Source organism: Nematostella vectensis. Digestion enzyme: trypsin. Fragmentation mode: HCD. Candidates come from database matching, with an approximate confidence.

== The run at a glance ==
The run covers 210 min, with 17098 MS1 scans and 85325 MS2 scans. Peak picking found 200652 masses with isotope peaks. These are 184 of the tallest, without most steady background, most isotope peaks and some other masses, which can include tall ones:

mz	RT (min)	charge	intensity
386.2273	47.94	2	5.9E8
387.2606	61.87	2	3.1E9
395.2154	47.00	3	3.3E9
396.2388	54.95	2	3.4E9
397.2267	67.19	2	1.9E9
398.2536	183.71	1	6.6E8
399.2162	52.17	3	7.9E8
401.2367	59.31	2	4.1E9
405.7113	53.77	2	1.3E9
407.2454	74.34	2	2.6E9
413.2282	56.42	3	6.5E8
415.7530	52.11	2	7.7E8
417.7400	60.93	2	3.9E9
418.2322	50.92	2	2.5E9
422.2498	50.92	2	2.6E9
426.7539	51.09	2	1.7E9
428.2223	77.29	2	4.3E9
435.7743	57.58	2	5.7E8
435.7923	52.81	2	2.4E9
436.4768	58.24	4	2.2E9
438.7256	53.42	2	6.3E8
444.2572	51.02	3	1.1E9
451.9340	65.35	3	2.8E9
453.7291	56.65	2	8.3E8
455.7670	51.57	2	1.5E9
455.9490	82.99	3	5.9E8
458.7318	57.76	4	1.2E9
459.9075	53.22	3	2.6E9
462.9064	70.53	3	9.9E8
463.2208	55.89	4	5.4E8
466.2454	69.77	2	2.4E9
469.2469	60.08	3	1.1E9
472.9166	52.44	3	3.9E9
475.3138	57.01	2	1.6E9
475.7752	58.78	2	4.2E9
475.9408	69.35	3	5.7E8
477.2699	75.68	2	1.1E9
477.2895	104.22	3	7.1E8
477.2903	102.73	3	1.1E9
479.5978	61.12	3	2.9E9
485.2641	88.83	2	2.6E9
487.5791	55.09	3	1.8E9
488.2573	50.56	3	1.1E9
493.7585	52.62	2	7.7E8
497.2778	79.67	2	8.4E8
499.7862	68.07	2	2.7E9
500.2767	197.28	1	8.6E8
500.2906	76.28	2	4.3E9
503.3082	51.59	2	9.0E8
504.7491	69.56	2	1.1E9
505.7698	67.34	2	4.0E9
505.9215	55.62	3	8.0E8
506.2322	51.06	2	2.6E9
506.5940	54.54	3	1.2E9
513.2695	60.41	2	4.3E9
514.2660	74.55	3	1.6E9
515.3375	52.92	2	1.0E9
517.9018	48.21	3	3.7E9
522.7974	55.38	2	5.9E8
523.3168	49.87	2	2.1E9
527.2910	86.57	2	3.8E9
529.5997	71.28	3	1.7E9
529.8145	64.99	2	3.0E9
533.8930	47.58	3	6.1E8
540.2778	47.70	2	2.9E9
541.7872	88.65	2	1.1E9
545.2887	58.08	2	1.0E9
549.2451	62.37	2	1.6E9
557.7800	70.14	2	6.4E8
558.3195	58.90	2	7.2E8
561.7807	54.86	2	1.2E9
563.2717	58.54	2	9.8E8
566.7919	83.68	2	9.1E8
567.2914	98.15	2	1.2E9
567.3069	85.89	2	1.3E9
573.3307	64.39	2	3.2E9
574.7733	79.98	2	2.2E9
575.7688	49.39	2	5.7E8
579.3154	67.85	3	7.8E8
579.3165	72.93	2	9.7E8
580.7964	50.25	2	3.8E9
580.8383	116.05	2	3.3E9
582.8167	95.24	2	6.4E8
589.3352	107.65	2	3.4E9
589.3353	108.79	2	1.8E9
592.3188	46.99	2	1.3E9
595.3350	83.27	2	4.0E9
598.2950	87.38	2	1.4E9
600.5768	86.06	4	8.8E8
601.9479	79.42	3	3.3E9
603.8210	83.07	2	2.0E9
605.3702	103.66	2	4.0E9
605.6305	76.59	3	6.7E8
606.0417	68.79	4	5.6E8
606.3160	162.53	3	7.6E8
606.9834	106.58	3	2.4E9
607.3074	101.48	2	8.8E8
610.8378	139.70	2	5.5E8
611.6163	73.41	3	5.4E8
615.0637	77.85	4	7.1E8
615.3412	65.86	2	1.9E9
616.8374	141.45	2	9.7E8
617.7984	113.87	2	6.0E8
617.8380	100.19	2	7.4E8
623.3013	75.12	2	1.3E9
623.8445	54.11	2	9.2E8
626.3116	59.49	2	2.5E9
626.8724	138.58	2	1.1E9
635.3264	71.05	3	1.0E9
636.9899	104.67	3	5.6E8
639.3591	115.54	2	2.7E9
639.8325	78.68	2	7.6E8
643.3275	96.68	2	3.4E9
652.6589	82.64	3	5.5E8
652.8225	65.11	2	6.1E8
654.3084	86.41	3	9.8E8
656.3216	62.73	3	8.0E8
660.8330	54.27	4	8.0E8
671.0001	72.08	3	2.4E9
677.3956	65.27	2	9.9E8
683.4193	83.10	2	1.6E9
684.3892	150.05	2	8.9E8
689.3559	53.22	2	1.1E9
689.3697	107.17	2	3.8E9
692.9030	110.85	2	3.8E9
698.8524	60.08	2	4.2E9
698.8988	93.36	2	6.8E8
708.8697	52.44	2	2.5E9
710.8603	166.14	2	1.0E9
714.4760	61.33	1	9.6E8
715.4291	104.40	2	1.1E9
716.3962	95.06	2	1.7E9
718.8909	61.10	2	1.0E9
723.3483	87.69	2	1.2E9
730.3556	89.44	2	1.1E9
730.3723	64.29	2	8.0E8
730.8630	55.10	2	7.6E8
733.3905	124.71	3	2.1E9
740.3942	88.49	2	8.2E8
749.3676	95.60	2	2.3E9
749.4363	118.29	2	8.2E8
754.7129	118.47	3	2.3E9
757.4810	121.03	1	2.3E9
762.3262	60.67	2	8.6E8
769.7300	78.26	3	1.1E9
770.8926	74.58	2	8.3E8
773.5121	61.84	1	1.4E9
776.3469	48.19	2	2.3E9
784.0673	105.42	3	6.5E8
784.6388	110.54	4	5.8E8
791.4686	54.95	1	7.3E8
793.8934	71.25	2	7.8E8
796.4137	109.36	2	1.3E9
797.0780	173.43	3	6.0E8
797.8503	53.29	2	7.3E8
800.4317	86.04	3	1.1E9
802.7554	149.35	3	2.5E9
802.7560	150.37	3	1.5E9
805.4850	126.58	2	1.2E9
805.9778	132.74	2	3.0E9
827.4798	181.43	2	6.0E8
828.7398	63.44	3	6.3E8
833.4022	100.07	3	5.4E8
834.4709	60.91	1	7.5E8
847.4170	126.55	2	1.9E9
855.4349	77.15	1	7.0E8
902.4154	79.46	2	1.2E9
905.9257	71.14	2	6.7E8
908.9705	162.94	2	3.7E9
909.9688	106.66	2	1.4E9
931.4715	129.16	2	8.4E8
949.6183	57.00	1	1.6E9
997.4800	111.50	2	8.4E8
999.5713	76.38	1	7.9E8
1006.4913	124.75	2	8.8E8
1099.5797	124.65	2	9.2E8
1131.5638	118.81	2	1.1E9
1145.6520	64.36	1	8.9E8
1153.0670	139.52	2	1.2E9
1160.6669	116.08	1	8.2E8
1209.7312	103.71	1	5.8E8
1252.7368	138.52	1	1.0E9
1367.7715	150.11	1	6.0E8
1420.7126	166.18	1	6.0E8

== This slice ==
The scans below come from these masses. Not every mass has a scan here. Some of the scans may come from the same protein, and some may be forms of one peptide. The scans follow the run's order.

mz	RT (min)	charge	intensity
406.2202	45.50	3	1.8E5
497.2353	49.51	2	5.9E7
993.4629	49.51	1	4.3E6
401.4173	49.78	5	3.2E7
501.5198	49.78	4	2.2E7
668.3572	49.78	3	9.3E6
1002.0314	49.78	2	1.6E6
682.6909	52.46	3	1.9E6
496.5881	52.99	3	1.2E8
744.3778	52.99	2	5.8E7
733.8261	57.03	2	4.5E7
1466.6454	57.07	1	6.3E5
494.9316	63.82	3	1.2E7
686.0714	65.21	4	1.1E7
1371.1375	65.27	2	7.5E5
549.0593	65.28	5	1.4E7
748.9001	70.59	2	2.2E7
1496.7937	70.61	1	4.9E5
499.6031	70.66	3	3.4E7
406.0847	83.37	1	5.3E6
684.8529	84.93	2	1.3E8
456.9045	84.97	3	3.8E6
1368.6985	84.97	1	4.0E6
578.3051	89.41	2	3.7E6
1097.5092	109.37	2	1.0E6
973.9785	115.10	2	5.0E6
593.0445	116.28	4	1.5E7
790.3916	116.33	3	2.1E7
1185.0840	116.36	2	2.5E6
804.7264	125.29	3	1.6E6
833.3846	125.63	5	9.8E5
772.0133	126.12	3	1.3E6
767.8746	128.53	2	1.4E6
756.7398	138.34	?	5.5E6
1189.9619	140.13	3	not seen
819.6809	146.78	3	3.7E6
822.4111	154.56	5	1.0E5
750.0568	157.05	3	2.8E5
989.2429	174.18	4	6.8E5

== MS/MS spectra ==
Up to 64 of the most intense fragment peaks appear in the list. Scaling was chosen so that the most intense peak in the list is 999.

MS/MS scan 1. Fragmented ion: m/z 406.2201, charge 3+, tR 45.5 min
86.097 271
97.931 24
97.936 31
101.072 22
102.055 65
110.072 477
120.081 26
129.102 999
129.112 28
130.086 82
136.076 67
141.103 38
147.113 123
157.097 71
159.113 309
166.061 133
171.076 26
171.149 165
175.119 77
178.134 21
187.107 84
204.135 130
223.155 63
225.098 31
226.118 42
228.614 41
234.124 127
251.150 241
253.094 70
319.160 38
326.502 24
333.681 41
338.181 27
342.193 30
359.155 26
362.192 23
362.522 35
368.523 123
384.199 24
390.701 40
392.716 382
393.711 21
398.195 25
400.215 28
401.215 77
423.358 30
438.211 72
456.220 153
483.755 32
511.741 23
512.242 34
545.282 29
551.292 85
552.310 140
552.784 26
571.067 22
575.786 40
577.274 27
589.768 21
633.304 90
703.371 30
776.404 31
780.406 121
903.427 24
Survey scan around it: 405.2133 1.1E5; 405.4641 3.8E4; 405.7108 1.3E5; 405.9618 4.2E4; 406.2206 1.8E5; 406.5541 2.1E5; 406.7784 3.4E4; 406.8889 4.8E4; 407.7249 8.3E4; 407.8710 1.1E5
Top candidate: LHSVGGPLHDGK (99%)
Interpreted peaks:
ion	m/z
Imm-L/I	86.097
Imm-H	110.072
y1-H2O	129.102
y1-NH3	130.086
y1	147.113
y2-NH3	187.107
y2	204.135
a2	223.155
y4++	228.614
b2	251.150
y3	319.160
y6++	333.681
b3	338.181
y7++	362.192
y11+++	368.523
y8++	390.701
parent-H2O+++	400.215
y4-H2O	438.211
y4	456.220
y10++	483.755
b6	551.292
y8	780.406

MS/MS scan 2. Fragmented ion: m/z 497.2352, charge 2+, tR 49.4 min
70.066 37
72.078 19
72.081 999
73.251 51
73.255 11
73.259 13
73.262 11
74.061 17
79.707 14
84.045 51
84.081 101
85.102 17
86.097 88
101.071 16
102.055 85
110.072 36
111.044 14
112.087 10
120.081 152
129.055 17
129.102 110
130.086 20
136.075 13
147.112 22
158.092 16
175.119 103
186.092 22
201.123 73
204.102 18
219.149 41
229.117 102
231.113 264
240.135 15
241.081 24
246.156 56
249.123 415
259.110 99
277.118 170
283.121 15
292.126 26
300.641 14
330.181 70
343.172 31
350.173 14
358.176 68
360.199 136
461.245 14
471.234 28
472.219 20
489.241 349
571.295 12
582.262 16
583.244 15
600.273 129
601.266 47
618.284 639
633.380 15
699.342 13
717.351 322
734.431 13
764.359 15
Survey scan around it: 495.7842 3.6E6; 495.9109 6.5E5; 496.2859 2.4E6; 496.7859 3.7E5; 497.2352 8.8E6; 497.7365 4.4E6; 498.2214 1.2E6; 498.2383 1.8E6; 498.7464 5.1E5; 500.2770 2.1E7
Top candidate: EFVEENAR (99%)
Interpreted peaks:
ion	m/z
Imm-V	72.081
Imm-E-H2O	84.045
a1	102.055
Imm-R-NH3	112.087
Imm-F	120.081
y1-NH3	158.092
y1	175.119
VE-CO internal	201.123
VE internal	229.117
y2	246.156
a2	249.123
b2-H2O	259.110
b2	277.118
y5-H2O++	300.641
y3-NH3	343.172
y6-H2O++	350.173
b3-H2O	358.176
y3	360.199
y4-H2O	471.234
y4-NH3	472.219
y4	489.241
y5-H2O	600.273
y5	618.284
y6-H2O	699.342
y6	717.351

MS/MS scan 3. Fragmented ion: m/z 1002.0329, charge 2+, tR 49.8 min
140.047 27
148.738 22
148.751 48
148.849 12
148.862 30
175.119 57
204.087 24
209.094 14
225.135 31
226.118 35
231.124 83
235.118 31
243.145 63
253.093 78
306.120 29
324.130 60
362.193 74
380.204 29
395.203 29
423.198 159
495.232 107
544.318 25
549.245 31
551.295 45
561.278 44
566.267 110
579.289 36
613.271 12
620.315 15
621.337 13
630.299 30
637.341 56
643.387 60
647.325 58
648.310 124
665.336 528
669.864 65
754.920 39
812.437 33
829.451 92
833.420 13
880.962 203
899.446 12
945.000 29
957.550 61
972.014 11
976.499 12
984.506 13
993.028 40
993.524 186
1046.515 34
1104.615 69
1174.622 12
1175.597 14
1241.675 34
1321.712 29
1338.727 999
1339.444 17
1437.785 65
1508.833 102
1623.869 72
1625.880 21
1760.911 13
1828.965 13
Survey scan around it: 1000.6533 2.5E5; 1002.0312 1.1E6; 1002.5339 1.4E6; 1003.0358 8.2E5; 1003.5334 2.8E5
Top candidate: NKHDAVPHFKGEVGQLAR (99%)
Interpreted peaks:
ion	m/z
y1	175.119
b2-H2O	225.135
b2-NH3	226.118
PH internal	235.118
b2	243.145
HD internal	253.093
HDA internal	324.130
b3-H2O	362.193
b3	380.204
HDAV internal	423.198
b4	495.232
y5	544.318
b5-NH3	549.245
b5	566.267
b10-NH3++	579.289
y11++	621.337
a6	637.341
y6	643.387
b6-H2O	647.325
b6-NH3	648.310
b6	665.336
y12++	669.864
y14++	754.920
y15++	812.437
y8	829.451
y16++	880.962
b8	899.446
y17++	945.000
y9	957.550
parent-H2O++	993.028
parent-NH3++	993.524
b9	1046.515
y10	1104.615
b10	1174.622
y11	1241.675
y12-NH3	1321.712
y12	1338.727
y13	1437.785
y14	1508.833
y15	1623.869
y16	1760.911

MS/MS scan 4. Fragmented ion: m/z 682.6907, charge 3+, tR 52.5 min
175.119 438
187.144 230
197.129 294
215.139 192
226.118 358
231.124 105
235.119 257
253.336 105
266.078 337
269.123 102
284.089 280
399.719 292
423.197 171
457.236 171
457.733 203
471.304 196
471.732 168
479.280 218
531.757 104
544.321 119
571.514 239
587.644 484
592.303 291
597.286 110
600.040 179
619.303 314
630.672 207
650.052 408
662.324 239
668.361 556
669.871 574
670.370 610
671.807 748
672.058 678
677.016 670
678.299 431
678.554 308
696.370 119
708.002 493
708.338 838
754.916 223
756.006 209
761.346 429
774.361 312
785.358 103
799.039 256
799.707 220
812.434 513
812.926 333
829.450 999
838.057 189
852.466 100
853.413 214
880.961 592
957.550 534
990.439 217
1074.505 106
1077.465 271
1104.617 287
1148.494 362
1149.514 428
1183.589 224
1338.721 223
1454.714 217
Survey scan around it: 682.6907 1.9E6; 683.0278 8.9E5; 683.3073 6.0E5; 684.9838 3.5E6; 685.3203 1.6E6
Relative to scan 3, this peptide measures about 43.00 Da heavier. The peaks in common include that scan's y8, y9, y10, y12, y12++, y14++, y15++ and y16++. Shifted by that mass: scan 3's b6 to 708.338.
Top candidate: (+43.01)-NKHDAVPHFKGEVGQLAR (60%); or NK(+43.01)HDAVPHFKGEVGQLAR (15%)
Too few site-determining ions to place the modification firmly.
Interpreted peaks under the best match:
ion	m/z
y1	175.119
b2-NH3	269.123
HDAV internal	423.197
b8++	471.732
y9++	479.280
y5	544.321
y16+++	587.644
y12++	669.871
y12++ iso1	670.370
parent-NH3+++	677.016
b6	708.338
y14++	754.916
y15++	812.434
y8	829.450
y16++	880.961
y9	957.550
y10	1104.617
y12	1338.721

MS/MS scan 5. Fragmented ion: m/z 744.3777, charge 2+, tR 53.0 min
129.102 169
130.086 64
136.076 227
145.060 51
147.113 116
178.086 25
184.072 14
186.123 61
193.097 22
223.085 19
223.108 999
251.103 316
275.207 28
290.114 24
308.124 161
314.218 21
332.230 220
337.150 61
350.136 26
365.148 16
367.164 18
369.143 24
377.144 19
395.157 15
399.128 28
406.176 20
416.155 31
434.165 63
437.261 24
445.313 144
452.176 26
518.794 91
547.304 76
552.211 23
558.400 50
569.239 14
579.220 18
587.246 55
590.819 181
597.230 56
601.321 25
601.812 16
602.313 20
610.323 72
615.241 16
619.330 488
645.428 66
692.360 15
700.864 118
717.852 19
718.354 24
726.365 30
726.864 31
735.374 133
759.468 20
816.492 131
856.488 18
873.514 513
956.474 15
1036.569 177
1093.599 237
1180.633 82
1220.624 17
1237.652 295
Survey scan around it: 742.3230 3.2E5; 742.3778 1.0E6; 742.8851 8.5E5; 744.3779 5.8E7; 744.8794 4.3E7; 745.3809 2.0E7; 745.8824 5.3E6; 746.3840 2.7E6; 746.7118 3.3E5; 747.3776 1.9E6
Top candidate: SYGSGYGGNSLLGKK (99%)
Interpreted peaks:
ion	m/z
y1-H2O	129.102
y1-NH3	130.086
Imm-Y	136.076
GS internal	145.060
y1	147.113
GK internal	186.123
a2	223.108
b2	251.103
y2	275.207
b3-H2O	290.114
b3	308.124
y3-H2O	314.218
y3	332.230
YGSG internal	365.148
a4	367.164
b4-H2O	377.144
b4	395.157
b5-H2O	434.165
y9++	437.261
y4	445.313
b5	452.176
y10++	518.794
y11++	547.304
y5	558.400
a6	587.246
y12++	590.819
b6-H2O	597.230
y13-H2O++	610.323
b6	615.241
y13++	619.330
y6	645.428
y14++	700.864
parent-H2O++	735.374
y7	759.468
y8	816.492
y9-NH3	856.488
y9	873.514
y10	1036.569
y11	1093.599
y12	1180.633
y13-NH3	1220.624
y13	1237.652

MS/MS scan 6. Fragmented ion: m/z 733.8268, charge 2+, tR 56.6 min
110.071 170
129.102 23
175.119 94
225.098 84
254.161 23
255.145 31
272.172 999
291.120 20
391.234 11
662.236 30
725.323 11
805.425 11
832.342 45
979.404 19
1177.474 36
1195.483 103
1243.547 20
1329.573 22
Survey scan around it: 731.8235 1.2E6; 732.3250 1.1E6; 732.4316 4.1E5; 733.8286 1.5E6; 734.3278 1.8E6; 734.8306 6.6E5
Top candidate: HSNC(+57.02)YAVFTDPR (99%)
Interpreted peaks:
ion	m/z
Imm-H	110.071
y1	175.119
b2	225.098
y2-H2O	254.161
y2-NH3	255.145
y2	272.172
b5	662.236
y7	805.425
b7	832.342
b8	979.404
b10-H2O	1177.474
b10	1195.483

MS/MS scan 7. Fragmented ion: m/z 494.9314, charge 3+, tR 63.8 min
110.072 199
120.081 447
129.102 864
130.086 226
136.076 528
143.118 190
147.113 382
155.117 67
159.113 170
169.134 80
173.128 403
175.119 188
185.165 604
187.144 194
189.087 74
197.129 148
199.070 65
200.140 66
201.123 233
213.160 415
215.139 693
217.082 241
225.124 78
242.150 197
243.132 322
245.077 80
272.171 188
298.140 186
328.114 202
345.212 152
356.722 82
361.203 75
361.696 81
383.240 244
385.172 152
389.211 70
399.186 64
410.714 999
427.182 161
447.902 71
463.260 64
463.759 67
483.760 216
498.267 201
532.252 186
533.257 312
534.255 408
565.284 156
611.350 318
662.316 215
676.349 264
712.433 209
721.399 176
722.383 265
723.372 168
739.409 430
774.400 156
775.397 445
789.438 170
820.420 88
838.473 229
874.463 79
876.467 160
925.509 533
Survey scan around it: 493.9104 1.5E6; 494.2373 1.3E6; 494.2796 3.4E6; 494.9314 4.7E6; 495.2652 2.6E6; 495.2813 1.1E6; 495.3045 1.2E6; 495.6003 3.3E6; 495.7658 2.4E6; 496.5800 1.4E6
Top candidate: IEDTVSVQLDHVK (99%)
Interpreted peaks:
ion	m/z
Imm-H	110.072
y1-H2O	129.102
y1-NH3	130.086
y1	147.113
a2	215.139
b2-H2O	225.124
b2	243.132
y6-H2O++	361.203
y6-NH3++	361.696
y3	383.240
y8++	463.260
y8++ iso1	463.759
y4	498.267
y5	611.350
y12-H2O++	676.349
y6-H2O	721.399
y6-NH3	722.383
y6	739.409
y7	838.473
y8	925.509

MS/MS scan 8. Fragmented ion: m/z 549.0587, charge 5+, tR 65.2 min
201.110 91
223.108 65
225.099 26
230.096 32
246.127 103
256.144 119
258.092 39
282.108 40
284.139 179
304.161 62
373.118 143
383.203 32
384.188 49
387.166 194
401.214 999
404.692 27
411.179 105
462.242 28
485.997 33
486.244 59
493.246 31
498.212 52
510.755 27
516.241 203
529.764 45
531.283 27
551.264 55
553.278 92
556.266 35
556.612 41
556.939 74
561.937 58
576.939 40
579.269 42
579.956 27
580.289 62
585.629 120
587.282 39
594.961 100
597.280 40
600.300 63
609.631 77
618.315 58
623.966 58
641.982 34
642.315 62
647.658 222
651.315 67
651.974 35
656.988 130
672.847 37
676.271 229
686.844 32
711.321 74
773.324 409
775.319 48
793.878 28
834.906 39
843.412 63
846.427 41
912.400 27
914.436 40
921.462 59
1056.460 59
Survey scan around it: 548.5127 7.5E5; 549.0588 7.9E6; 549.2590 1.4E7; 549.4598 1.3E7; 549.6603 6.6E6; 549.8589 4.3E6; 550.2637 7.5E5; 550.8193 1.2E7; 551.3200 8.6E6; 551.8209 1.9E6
Top candidate: C(+57.02)LHSVGGPLHDGKNNVPWPC(+57.02)DPER (99%)
Interpreted peaks:
ion	m/z
y3++	201.110
HS internal	225.099
PC(+57.02)-CO internal	230.096
a2	246.127
PW-CO internal	256.144
PC(+57.02) internal	258.092
PW internal	284.139
y2	304.161
PC(+57.02)D internal	373.118
y3-H2O	383.203
y3-NH3	384.188
y6++	387.166
y3	401.214
b8++	404.692
b3	411.179
b4	498.212
y4	516.241
b10++	529.764
b5-H2O	579.269
b11++	587.282
b17+++	594.961
b5	597.280
b18+++	656.988
y5	676.271
b7	711.321
y6	773.324
b15++	793.878
b16-NH3++	834.906
b16++	843.412
b9	921.462
y8	1056.460

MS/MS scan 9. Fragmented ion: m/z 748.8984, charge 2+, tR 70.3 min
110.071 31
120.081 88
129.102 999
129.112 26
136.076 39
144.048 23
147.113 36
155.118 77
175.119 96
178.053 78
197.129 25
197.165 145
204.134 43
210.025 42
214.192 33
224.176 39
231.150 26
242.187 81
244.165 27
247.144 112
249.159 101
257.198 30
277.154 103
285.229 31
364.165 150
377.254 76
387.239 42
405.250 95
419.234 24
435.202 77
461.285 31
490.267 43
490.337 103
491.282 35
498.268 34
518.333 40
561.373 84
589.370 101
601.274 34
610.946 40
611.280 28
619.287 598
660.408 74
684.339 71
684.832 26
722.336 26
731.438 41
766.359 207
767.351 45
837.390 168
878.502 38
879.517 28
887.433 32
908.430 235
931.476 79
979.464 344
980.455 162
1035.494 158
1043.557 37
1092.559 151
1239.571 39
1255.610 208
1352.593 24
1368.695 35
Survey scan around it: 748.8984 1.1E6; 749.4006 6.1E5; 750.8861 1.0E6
Top candidate: KIYIAAAFPSAC(+57.02)GK (99%)
Interpreted peaks:
ion	m/z
Imm-F	120.081
y1-H2O	129.102
Imm-Y	136.076
y1	147.113
y2	204.134
a2	214.192
b2-H2O	224.176
b2	242.187
IY-CO internal	249.159
IY internal	277.154
y3	364.165
a3	377.254
b3-H2O	387.239
b3	405.250
y4	435.202
a4	490.337
b4	518.333
a5	561.373
b5	589.370
y6-H2O	601.274
y6	619.287
b6	660.408
b7	731.438
y7	766.359
y8	837.390
b8	878.502
y9	908.430
y10	979.464
y11	1092.559
y12	1255.610
y13	1368.695

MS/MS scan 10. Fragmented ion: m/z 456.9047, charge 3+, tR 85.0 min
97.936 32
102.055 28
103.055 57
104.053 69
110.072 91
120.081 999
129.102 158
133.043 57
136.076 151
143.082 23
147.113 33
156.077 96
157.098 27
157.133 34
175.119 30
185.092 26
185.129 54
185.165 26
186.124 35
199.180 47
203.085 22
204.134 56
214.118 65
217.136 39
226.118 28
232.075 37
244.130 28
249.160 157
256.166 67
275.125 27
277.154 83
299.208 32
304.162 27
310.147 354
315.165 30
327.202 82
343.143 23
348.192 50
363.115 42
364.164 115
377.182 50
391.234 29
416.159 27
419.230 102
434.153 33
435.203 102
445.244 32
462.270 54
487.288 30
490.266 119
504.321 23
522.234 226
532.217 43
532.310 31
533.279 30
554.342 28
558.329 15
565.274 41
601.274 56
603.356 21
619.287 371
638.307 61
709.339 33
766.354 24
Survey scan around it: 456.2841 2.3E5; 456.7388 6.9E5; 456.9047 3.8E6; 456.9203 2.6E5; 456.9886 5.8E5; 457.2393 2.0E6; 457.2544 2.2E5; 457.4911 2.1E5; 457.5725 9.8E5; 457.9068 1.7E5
Against scan 9, the neutral mass is about 128.09 Da lighter. Recurring here: scan 9's y1, y2, y3, y4, y6 and y7. Shifted by that mass: that scan's b3 to 277.154 (b2 here), b6 to 532.310 (b5 here), b7 to 603.356 (b6 here).
Top candidate: IYIAAAFPSAC(+57.02)GK (99%)
Interpreted peaks:
ion	m/z
Imm-F	120.081
y1-H2O	129.102
Imm-C(cam)	133.043
Imm-Y	136.076
AA internal	143.082
y1	147.113
PS-CO internal	157.098
IA-CO internal	157.133
PS internal	185.092
IA internal	185.129
y2-H2O	186.124
y2	204.134
AAA internal	214.118
AC(+57.02) internal	232.075
a2	249.160
IAA internal	256.166
b2	277.154
y6++	310.147
IAAA internal	327.202
YIA internal	348.192
y3	364.164
PSAC(+57.02) internal	416.159
YIAA internal	419.230
y4	435.203
a5	504.321
y5	522.234
b5	532.310
y6-H2O	601.274
b6	603.356
y6	619.287
y7	766.354

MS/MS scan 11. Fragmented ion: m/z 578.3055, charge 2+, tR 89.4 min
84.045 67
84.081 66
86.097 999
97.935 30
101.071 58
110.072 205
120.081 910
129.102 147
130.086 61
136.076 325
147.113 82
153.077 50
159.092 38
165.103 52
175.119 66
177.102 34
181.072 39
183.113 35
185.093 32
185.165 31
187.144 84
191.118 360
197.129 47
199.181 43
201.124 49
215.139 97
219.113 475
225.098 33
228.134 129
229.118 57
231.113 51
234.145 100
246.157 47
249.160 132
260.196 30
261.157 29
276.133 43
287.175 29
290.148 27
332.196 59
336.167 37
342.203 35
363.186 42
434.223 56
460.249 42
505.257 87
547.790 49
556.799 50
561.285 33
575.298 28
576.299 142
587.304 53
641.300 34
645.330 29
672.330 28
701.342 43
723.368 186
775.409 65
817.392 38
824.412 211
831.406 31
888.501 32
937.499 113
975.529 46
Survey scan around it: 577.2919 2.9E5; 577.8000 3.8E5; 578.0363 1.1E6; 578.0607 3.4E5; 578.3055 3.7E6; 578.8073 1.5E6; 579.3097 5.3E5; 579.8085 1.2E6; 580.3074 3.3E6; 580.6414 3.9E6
Top candidate: FALTFAAAESK (99%)
Interpreted peaks:
ion	m/z
Imm-E-H2O	84.045
Imm-K-NH3	84.081
Imm-L/I	86.097
Imm-F	120.081
y1-H2O	129.102
y1-NH3	130.086
y1	147.113
LT-CO internal	187.144
a2	191.118
LT-H2O internal	197.129
LT internal	215.139
b2	219.113
y2	234.145
FAA internal	290.148
b3	332.196
y3	363.186
y4	434.223
y9-H2O++	460.249
y5	505.257
y6	576.299
y7	723.368
b8-H2O	775.409
y8	824.412
y9	937.499

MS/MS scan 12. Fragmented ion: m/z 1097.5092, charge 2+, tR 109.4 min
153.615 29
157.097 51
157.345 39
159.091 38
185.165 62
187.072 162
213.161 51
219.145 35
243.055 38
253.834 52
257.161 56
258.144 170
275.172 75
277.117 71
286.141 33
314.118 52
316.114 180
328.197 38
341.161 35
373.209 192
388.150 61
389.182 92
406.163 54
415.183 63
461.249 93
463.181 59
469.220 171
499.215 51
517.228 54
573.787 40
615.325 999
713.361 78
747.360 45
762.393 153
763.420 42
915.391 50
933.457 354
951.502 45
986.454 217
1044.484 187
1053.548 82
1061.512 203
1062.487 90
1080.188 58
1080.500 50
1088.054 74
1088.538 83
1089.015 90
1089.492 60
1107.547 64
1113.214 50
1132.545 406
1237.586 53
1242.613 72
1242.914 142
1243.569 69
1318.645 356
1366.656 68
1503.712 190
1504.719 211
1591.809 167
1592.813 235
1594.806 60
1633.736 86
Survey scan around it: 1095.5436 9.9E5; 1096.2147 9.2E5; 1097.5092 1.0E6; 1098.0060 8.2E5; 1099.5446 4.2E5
Top candidate: VGEEFEGQWAQGNFPGWQK (90%)
Interpreted peaks:
ion	m/z
b2	157.097
Imm-W	159.091
GE internal	187.072
y2-H2O	257.161
a3	258.144
y2	275.172
EF internal	277.117
b3	286.141
GEE internal	316.114
PGW internal	341.161
EEF-H2O internal	388.150
EEF internal	406.163
b4	415.183
y3	461.249
GEEF internal	463.181
PGWQ internal	469.220
y5	615.325
y6	762.393
y8	933.457
y9-NH3	1044.484
y9	1061.512
y10	1132.545
y11	1318.645
y13	1503.712
y13 iso1	1504.719

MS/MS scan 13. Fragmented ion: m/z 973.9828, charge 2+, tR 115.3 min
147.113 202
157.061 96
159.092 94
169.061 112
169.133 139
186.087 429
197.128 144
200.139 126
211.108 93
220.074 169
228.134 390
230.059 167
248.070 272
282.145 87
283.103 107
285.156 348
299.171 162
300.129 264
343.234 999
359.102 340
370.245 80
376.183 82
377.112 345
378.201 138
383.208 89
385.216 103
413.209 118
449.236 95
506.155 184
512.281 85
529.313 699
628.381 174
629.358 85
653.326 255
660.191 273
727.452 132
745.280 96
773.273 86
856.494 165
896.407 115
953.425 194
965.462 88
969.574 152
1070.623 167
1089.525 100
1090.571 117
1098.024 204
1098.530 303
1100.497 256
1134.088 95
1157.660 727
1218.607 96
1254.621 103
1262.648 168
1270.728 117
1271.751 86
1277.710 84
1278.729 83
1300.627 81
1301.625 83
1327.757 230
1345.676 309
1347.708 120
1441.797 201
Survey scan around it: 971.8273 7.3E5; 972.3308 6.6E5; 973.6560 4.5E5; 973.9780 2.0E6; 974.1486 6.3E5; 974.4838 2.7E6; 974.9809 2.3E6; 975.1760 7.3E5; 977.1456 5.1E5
Top candidate: C(+57.02)SEENGISTLEVVWPVK (99%)
Interpreted peaks:
ion	m/z
y1	147.113
Imm-W	159.092
PV-CO internal	169.133
PV internal	197.128
a2	220.074
b2-H2O	230.059
b2	248.070
NGI internal	285.156
y3	343.234
b3-H2O	359.102
b3	377.112
VWP internal	383.208
b4	506.155
y4-NH3	512.281
y4	529.313
y5	628.381
b6-NH3	660.191
y6	727.452
b7-NH3	773.273
y7	856.494
parent-NH3++	965.462
y8	969.574
y9	1070.623
y10	1157.660
y11	1270.728
y12	1327.757
y13	1441.797

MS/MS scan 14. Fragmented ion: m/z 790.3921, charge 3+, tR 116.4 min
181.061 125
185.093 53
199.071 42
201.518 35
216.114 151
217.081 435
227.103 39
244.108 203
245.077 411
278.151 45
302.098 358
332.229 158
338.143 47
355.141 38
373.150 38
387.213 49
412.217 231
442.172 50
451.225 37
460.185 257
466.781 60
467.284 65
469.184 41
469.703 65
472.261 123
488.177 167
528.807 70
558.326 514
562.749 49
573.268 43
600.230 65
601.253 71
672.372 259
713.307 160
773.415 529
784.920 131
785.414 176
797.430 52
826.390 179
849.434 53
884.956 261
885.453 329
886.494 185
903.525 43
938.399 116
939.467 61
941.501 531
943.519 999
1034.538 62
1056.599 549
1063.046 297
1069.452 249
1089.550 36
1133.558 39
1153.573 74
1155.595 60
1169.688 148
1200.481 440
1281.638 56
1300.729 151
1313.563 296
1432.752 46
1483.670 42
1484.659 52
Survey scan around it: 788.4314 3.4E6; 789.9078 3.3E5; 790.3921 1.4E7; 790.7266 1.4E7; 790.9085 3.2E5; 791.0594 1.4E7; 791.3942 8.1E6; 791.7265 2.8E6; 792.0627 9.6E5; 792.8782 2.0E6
Top candidate: DEGWLAEHMMILGLTNPEGKK (99%)
Interpreted peaks:
ion	m/z
GW-CO internal	216.114
a2	217.081
PE internal	227.103
GW internal	244.108
b2	245.077
b3	302.098
y3	332.229
AEH internal	338.143
EGW-H2O internal	355.141
EGW internal	373.150
y7++	387.213
PEGK internal	412.217
a4	460.185
AEHM internal	469.184
b8++	469.703
y9++	472.261
b4	488.177
y10++	528.807
y5	558.326
a5	573.268
b5	601.253
y6	672.372
y7	773.415
y14++	784.920
y14++ iso1	785.414
y15++	849.434
y16++	884.956
y16++ iso1	885.453
y8	886.494
b8	938.399
y17++	941.501
y9	943.519
y18++	1034.538
y10	1056.599
y19++	1063.046
b9	1069.452
y11	1169.688
b10	1200.481
y12	1300.729
b11	1313.563
b13	1483.670

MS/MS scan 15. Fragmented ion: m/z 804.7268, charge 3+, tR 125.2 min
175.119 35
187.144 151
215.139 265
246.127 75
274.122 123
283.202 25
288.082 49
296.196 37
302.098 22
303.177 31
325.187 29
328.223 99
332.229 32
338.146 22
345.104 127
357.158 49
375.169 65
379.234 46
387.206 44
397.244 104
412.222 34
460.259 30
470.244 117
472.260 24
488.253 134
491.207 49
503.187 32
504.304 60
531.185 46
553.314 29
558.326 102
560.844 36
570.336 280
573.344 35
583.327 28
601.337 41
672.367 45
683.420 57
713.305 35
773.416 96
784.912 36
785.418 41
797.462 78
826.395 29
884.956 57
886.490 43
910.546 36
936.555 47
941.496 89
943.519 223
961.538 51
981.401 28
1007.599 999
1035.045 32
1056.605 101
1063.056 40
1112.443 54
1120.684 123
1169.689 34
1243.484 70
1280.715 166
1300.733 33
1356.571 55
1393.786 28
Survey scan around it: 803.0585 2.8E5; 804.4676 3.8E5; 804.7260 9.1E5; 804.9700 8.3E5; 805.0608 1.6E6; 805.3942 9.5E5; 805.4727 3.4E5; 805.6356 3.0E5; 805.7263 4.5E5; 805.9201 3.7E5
Relative to scan 14, the neutral mass is about 43.00 Da heavier. The peaks in common include scan 14's y9++, y10, y11, y12, y14++, y16++, y17++ and y19++. Moved by the same mass, divided by the ion's charge: scan 14's b2 to 288.082, b3 to 345.104, b4 to 531.185, b8 to 981.401, b8++ to 491.207.
Top candidate: (+43.01)-DEGWLAEHMMILGLTNPEGKK (80%)
Interpreted peaks:
ion	m/z
b2	288.082
y3	332.229
AEH internal	338.146
b3	345.104
y7++	387.206
PEGK internal	412.222
y9++	472.260
b8++	491.207
a4	503.187
b4	531.185
y5	558.326
y6	672.367
y7	773.416
y14++	784.912
y14++ iso1	785.418
y16++	884.956
y8	886.490
y17++	941.496
y9	943.519
b8	981.401
y10	1056.605
y19++	1063.056
b9	1112.443
y11	1169.689
b10	1243.484
y12	1300.733
b11	1356.571

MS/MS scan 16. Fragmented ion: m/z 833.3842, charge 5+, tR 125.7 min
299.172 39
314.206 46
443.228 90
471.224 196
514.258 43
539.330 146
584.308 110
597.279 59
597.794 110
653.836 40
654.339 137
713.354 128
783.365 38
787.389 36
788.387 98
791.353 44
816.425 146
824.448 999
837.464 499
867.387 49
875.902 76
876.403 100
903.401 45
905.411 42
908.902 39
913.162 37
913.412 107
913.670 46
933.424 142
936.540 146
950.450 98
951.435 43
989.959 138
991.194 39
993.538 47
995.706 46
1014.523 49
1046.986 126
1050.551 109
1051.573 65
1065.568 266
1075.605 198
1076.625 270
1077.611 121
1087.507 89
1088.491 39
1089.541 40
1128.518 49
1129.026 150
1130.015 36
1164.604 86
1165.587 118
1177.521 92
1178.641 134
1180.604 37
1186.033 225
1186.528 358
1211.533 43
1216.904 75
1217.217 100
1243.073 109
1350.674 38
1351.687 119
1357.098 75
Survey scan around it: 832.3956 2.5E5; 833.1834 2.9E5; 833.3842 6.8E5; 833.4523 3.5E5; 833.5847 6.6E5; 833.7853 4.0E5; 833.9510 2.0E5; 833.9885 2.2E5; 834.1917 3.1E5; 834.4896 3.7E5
Top candidate: IANTNPDFKDFSVDNIDYNIDGKEWYHYFLC(+57.02)GYK with an M+1 precursor (65%); or IANTN(+0.98)PDFKDFSVDNIDYNIDGKEWYHYFLC(+57.02)GYK (15%)
Deamidation and a 13C precursor both add about 1 Da.
Interpreted peaks under the best match:
ion	m/z
b3	299.172
b5	514.258
y6	787.389
y6 iso1	788.387
y13-NH3++	867.387
y13++	875.902
y13++ iso1	876.403
y14++	933.424
y7	950.450
y15++	989.959
y16++	1046.986
y8	1087.507
y17++	1128.518
y17++ iso1	1129.026
y18-NH3++	1177.521
y18++	1186.033
y18++ iso1	1186.528
y29+++	1216.904
y21++	1357.098

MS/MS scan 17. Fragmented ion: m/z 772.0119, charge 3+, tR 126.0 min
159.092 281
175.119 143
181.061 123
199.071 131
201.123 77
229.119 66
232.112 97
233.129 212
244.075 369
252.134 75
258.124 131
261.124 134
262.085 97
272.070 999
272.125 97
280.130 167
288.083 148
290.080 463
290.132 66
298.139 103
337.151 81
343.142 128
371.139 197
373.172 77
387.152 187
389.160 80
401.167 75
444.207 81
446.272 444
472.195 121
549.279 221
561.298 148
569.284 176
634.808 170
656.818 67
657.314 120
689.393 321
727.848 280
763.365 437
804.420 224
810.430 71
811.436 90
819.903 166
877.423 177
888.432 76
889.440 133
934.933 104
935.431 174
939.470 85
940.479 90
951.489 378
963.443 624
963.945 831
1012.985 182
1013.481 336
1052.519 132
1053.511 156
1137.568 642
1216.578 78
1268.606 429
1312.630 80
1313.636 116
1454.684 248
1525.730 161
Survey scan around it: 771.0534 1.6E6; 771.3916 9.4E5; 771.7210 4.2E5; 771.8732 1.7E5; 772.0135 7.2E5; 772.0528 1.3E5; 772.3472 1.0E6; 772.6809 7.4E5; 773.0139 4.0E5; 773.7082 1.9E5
Top candidate: EC(+57.02)VGDDIAWMWFDKDGTLR (99%)
Interpreted peaks:
ion	m/z
Imm-W	159.092
y1	175.119
DI-CO internal	201.123
DI internal	229.119
AW internal	258.124
a2	262.085
b2-H2O	272.070
VGD internal	272.125
GDD internal	288.083
b2	290.080
b3-H2O	371.139
VGDD internal	387.152
GDDI internal	401.167
y4	446.272
y5	561.298
y9++	569.284
y10++	634.808
y6	689.393
y11++	727.848
y12++	763.365
y7	804.420
y13++	819.903
y14++	877.423
y15++	934.933
y15++ iso1	935.431
y8	951.489
y16++	963.443
y16++ iso1	963.945
y17++	1012.985
y17++ iso1	1013.481
y9	1137.568
y10	1268.606
y11	1454.684
y12	1525.730

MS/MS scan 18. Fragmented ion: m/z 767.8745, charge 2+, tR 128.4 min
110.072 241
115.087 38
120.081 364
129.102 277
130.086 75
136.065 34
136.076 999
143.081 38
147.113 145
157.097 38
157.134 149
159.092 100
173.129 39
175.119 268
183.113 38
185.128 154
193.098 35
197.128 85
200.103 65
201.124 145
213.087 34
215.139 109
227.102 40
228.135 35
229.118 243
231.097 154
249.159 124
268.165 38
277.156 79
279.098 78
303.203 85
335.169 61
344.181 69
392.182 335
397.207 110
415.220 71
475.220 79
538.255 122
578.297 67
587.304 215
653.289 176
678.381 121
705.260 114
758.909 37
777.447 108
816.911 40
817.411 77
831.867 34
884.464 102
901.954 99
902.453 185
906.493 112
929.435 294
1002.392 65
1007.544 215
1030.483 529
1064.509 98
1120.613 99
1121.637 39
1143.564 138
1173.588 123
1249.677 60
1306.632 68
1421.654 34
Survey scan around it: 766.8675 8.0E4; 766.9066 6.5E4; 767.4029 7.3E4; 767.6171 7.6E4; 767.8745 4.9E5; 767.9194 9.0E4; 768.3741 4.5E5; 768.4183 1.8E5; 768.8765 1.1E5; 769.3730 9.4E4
Top candidate: IDYLTYLDTFDR (99%)
Interpreted peaks:
ion	m/z
Imm-F	120.081
Imm-Y	136.076
y1	175.119
LT-H2O internal	197.128
a2	201.124
LT internal	215.139
b2	229.118
YL-CO internal	249.159
YL internal	277.156
DY internal	279.098
b3	392.182
y5	653.289
y7	929.435
y8	1030.483
y9	1143.564
y10	1306.632
y11	1421.654

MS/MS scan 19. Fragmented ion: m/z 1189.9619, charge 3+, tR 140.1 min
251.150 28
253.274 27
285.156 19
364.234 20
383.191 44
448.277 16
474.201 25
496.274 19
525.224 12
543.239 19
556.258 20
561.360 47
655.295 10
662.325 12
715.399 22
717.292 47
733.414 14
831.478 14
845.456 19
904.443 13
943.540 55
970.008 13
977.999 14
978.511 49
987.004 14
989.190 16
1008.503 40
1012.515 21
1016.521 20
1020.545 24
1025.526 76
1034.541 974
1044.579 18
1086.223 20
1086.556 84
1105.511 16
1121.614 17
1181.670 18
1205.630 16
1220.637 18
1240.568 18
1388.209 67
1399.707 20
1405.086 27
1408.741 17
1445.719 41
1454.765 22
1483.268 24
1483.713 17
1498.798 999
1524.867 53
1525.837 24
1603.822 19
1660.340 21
Top candidate: no confident match

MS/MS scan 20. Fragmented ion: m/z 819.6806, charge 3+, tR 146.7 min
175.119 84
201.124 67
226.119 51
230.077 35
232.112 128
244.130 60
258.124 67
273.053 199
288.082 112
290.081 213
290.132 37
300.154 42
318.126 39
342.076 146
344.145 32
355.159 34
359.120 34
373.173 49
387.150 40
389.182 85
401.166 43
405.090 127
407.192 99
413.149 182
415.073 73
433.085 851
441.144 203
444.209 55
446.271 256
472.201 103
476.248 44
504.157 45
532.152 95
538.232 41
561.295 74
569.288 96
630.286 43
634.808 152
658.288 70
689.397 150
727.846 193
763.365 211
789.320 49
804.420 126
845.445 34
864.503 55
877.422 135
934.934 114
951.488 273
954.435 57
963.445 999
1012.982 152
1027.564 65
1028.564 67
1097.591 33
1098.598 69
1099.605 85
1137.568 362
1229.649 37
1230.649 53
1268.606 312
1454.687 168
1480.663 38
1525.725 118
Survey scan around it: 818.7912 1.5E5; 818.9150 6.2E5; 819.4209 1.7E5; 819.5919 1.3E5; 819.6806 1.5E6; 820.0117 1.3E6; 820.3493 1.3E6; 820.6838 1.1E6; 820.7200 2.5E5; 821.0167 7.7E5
Relative to scan 17, this peptide measures about 143.01 Da heavier. The peaks in common include scan 17's y11, y11++, y12, y12++, y14++, y15++, y16++ and y17++. Shifted by that mass: scan 17's b2 to 433.085 (b3 here).
Top candidate: C(+39.99)EC(+57.02)VGDDIAWMWFDKDGTLR (75%)
Interpreted peaks:
ion	m/z
y1	175.119
DK internal	244.130
AW internal	258.124
b2	273.053
GDD internal	288.082
EC(+57.02) internal	290.081
WM-CO internal	290.132
DIA internal	300.154
WM internal	318.126
DDI internal	344.145
VGDD internal	387.150
GDDI internal	401.166
a3	405.090
b3-H2O	415.073
b3	433.085
y4	446.271
y8++	476.248
a4	504.157
b4	532.152
y5	561.295
y9++	569.288
y10++	634.808
y6	689.397
y11++	727.846
y12++	763.365
y7	804.420
y14++	877.422
y15++	934.934
y8	951.488
y16-H2O++	954.435
y16++	963.445
y17++	1012.982
y9	1137.568
y10	1268.606
y11	1454.687
y12	1525.725

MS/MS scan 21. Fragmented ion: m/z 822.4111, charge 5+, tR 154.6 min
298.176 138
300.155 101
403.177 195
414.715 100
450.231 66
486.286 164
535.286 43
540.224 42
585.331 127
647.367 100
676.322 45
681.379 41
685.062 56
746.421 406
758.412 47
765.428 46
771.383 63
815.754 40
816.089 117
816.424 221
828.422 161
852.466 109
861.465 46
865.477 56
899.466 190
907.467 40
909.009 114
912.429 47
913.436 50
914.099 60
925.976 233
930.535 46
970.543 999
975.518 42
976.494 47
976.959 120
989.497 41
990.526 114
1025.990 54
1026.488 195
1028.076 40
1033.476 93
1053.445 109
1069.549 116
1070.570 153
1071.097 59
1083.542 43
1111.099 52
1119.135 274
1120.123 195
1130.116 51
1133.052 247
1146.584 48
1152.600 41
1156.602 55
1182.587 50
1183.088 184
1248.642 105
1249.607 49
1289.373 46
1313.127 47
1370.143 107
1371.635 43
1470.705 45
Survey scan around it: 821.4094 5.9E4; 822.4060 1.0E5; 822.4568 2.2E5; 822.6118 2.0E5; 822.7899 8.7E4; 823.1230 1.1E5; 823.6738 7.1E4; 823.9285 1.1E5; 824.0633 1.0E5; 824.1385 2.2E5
Top candidate: RLSEVQDALGVSLDEMVTIVESTLHSEAYTKEELC(+57.02)K(+27.99) (20%); or RLSEVQDALGVSLDEMVTIVESTLHS(+27.99)EAYTKEELC(+57.02)K (5%); or RLSEVQDALGVSLDEMVTIVES(+27.99)TLHSEAYTKEELC(+57.02)K (5%)
Too few site-determining ions to place the modification firmly.
Interpreted peaks under the best match:
ion	m/z
DAL internal	300.155
b7++	414.715
b8++	450.231
b10++	535.286
b5	585.331
b7	828.422
b8	899.466
y15++	912.429
b17-NH3++	913.436
y23+++	914.099
y16++	976.959
y17++	1026.488
b10	1069.549
y20++	1183.088
y22++	1313.127
y25++	1470.705

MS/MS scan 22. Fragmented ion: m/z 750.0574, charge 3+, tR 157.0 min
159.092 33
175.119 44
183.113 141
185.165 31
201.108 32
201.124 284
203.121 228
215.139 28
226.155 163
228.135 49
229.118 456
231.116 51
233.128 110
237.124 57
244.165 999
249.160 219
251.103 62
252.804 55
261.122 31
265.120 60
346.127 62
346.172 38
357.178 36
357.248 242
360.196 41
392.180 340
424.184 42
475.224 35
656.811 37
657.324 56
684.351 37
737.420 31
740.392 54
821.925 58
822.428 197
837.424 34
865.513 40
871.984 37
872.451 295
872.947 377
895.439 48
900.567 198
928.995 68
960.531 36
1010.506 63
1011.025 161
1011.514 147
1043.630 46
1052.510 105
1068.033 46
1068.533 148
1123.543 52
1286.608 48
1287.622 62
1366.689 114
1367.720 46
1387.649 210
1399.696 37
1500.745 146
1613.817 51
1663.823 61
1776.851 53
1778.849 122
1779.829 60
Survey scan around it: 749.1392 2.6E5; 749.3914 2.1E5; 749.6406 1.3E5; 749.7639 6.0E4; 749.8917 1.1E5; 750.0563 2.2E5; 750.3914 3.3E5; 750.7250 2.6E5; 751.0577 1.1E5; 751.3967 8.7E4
Against scan 18, this peptide measures about 713.42 Da heavier. Recurring here: scan 18's b2 and b3. Shifted by that mass: scan 18's y5 to 1366.689 (y11 here).
Top candidate: IDYLTYLDTFDRLFDIPK (99%)
Interpreted peaks:
ion	m/z
a2	201.124
LT internal	215.139
y2-H2O	226.155
b2	229.118
TY-CO internal	237.124
y2	244.165
TY internal	265.120
y3	357.248
b3	392.180
y12++	740.392
y13++	821.925
y14++	872.451
y14++ iso1	872.947
y15++	928.995
y16++	1010.506
y17++	1068.033
y11	1366.689
b14	1776.851

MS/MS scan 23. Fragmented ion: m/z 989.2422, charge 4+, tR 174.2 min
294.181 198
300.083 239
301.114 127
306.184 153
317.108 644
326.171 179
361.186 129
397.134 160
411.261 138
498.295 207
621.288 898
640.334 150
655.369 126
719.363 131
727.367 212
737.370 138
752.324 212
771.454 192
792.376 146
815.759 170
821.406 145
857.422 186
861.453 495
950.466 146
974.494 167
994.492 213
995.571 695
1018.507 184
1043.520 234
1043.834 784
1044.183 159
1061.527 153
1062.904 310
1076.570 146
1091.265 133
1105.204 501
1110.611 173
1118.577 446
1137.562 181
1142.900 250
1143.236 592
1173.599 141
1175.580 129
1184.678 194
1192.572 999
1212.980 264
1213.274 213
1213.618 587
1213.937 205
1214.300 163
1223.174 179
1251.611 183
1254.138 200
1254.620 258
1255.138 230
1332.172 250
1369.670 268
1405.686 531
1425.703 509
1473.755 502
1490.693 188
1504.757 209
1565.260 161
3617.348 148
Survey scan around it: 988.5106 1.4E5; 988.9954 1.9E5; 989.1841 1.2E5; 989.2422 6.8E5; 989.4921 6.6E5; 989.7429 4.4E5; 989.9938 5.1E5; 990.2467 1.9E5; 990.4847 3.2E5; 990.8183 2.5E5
Top candidate: SNDPLLSVFMWGVSHTINELAHVNVPVMLMPDDFK with an M+1 precursor (80%); or SNDPLLSVFMWGVSHTIN(+0.98)ELAHVNVPVMLMPDDFK (10%)
Deamidation and a 13C precursor both add about 1 Da.
Interpreted peaks under the best match:
ion	m/z
y2	294.181
b3-NH3	300.083
b3	317.108
DPL internal	326.171
b4-NH3	397.134
PLLS internal	411.261
y5	621.288
b6	640.334
b7	727.367
y6	752.324
y14++	821.406
y25+++	950.466
y29+++	1105.204
y30+++	1142.900
y30+++ iso1	1143.236
y10	1192.572
y22++	1254.138
y24++	1332.172
y12	1405.686
y13	1504.757

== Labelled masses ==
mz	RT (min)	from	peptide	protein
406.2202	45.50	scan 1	LHSVGGPLHDGK	phosphoenolpyruvate carboxykinase (GTP) (A7S417)
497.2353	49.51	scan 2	EFVEENAR	phosphoenolpyruvate carboxykinase (GTP) (A7S417)
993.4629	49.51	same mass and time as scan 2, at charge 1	EFVEENAR	phosphoenolpyruvate carboxykinase (GTP) (A7S417)
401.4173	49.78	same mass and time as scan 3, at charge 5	NKHDAVPHFKGEVGQLAR	phosphoenolpyruvate carboxykinase (GTP) (A7S417)
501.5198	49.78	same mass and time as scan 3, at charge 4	NKHDAVPHFKGEVGQLAR	phosphoenolpyruvate carboxykinase (GTP) (A7S417)
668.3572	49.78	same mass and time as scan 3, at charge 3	NKHDAVPHFKGEVGQLAR	phosphoenolpyruvate carboxykinase (GTP) (A7S417)
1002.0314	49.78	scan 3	NKHDAVPHFKGEVGQLAR	phosphoenolpyruvate carboxykinase (GTP) (A7S417)
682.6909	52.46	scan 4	(+43.01)-NKHDAVPHFKGEVGQLAR (uncertain)	phosphoenolpyruvate carboxykinase (GTP) (A7S417), if the peptide is right
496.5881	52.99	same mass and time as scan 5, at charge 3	SYGSGYGGNSLLGKK	phosphoenolpyruvate carboxykinase (GTP) (A7S417)
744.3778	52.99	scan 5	SYGSGYGGNSLLGKK	phosphoenolpyruvate carboxykinase (GTP) (A7S417)
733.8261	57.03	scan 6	HSNC(+57.02)YAVFTDPR	phosphoenolpyruvate carboxykinase (GTP) (A7S417)
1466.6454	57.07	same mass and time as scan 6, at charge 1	HSNC(+57.02)YAVFTDPR	phosphoenolpyruvate carboxykinase (GTP) (A7S417)
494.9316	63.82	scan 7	IEDTVSVQLDHVK	Lysosome-associated membrane glycoprotein 5 (A7RTH6)
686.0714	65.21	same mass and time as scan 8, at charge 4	C(+57.02)LHSVGGPLHDGKNNVPWPC(+57.02)DPER	phosphoenolpyruvate carboxykinase (GTP) (A7S417)
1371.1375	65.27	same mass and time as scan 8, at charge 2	C(+57.02)LHSVGGPLHDGKNNVPWPC(+57.02)DPER	phosphoenolpyruvate carboxykinase (GTP) (A7S417)
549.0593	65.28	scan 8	C(+57.02)LHSVGGPLHDGKNNVPWPC(+57.02)DPER	phosphoenolpyruvate carboxykinase (GTP) (A7S417)
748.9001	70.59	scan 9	KIYIAAAFPSAC(+57.02)GK	phosphoenolpyruvate carboxykinase (GTP) (A7S417)
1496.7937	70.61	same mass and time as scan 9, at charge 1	KIYIAAAFPSAC(+57.02)GK	phosphoenolpyruvate carboxykinase (GTP) (A7S417)
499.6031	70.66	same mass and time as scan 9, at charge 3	KIYIAAAFPSAC(+57.02)GK	phosphoenolpyruvate carboxykinase (GTP) (A7S417)
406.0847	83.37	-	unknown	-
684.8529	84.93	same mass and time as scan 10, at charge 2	IYIAAAFPSAC(+57.02)GK	phosphoenolpyruvate carboxykinase (GTP) (A7S417)
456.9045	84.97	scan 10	IYIAAAFPSAC(+57.02)GK	phosphoenolpyruvate carboxykinase (GTP) (A7S417)
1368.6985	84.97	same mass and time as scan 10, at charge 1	IYIAAAFPSAC(+57.02)GK	phosphoenolpyruvate carboxykinase (GTP) (A7S417)
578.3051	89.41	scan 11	FALTFAAAESK	Lysosome-associated membrane glycoprotein 5 (A7RTH6)
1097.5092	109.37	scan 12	VGEEFEGQWAQGNFPGWQK	Splicing factor 3A subunit 3 (A7T279)
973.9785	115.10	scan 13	C(+57.02)SEENGISTLEVVWPVK	Lysosome-associated membrane glycoprotein 5 (A7RTH6)
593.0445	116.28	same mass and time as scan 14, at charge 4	DEGWLAEHMMILGLTNPEGKK	phosphoenolpyruvate carboxykinase (GTP) (A7S417)
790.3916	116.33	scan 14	DEGWLAEHMMILGLTNPEGKK	phosphoenolpyruvate carboxykinase (GTP) (A7S417)
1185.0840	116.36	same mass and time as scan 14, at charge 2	DEGWLAEHMMILGLTNPEGKK	phosphoenolpyruvate carboxykinase (GTP) (A7S417)
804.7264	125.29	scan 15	(+43.01)-DEGWLAEHMMILGLTNPEGKK (uncertain)	phosphoenolpyruvate carboxykinase (GTP) (A7S417), if the peptide is right
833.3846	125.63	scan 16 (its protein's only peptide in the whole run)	IANTNPDFKDFSVDNIDYNIDGKEWYHYFLC(+57.02)GYK with an M+1 precursor (uncertain)	N-acetylgalactosamine kinase (A7RIH5), if the peptide is right (rests on one peptide)
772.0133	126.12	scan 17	EC(+57.02)VGDDIAWMWFDKDGTLR	phosphoenolpyruvate carboxykinase (GTP) (A7S417)
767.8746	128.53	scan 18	IDYLTYLDTFDR	Splicing factor 3A subunit 3 (A7T279)
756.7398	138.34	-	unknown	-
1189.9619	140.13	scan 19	unknown	-
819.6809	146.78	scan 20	C(+39.99)EC(+57.02)VGDDIAWMWFDKDGTLR (uncertain)	phosphoenolpyruvate carboxykinase (GTP) (A7S417), if the peptide is right
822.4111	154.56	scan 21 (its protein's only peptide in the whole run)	RLSEVQDALGVSLDEMVTIVESTLHSEAYTKEELC(+57.02)K(+27.99) (only a guess)	N-acetylgalactosamine kinase (A7RIH5), if the peptide is right (rests on one peptide)
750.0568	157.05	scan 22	IDYLTYLDTFDRLFDIPK	Splicing factor 3A subunit 3 (A7T279)
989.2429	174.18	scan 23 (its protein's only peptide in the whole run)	SNDPLLSVFMWGVSHTINELAHVNVPVMLMPDDFK with an M+1 precursor (uncertain)	1-phosphatidylinositol-5-phosphate 4-kinase (A7SKP4) (rests on one peptide)

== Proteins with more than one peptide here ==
- Scans 1, 2, 3, 5, 6, 8, 9, 10, 14 and 17: 10 peptides of phosphoenolpyruvate carboxykinase (GTP) (NEMVEDRAFT_v1g166171, A7S417). These scans cover residues 25-32, 68-79, 94-111, 189-212, 226-240, 253-286 and 302-320 of its 627 residues. Scans 4, 15 and 20 may belong here too.
- Scans 7, 11 and 13: 3 peptides of Lysosome-associated membrane glycoprotein 5 (NEMVEDRAFT_v1g232242, A7RTH6). These scans cover residues 86-102, 108-118 and 184-196 of its 265 residues.
- Scans 12, 18 and 22: 3 peptides of Splicing factor 3A subunit 3 (NEMVEDRAFT_v1g142815, A7T279). These scans cover residues 158-175 and 213-231 of its 365 residues.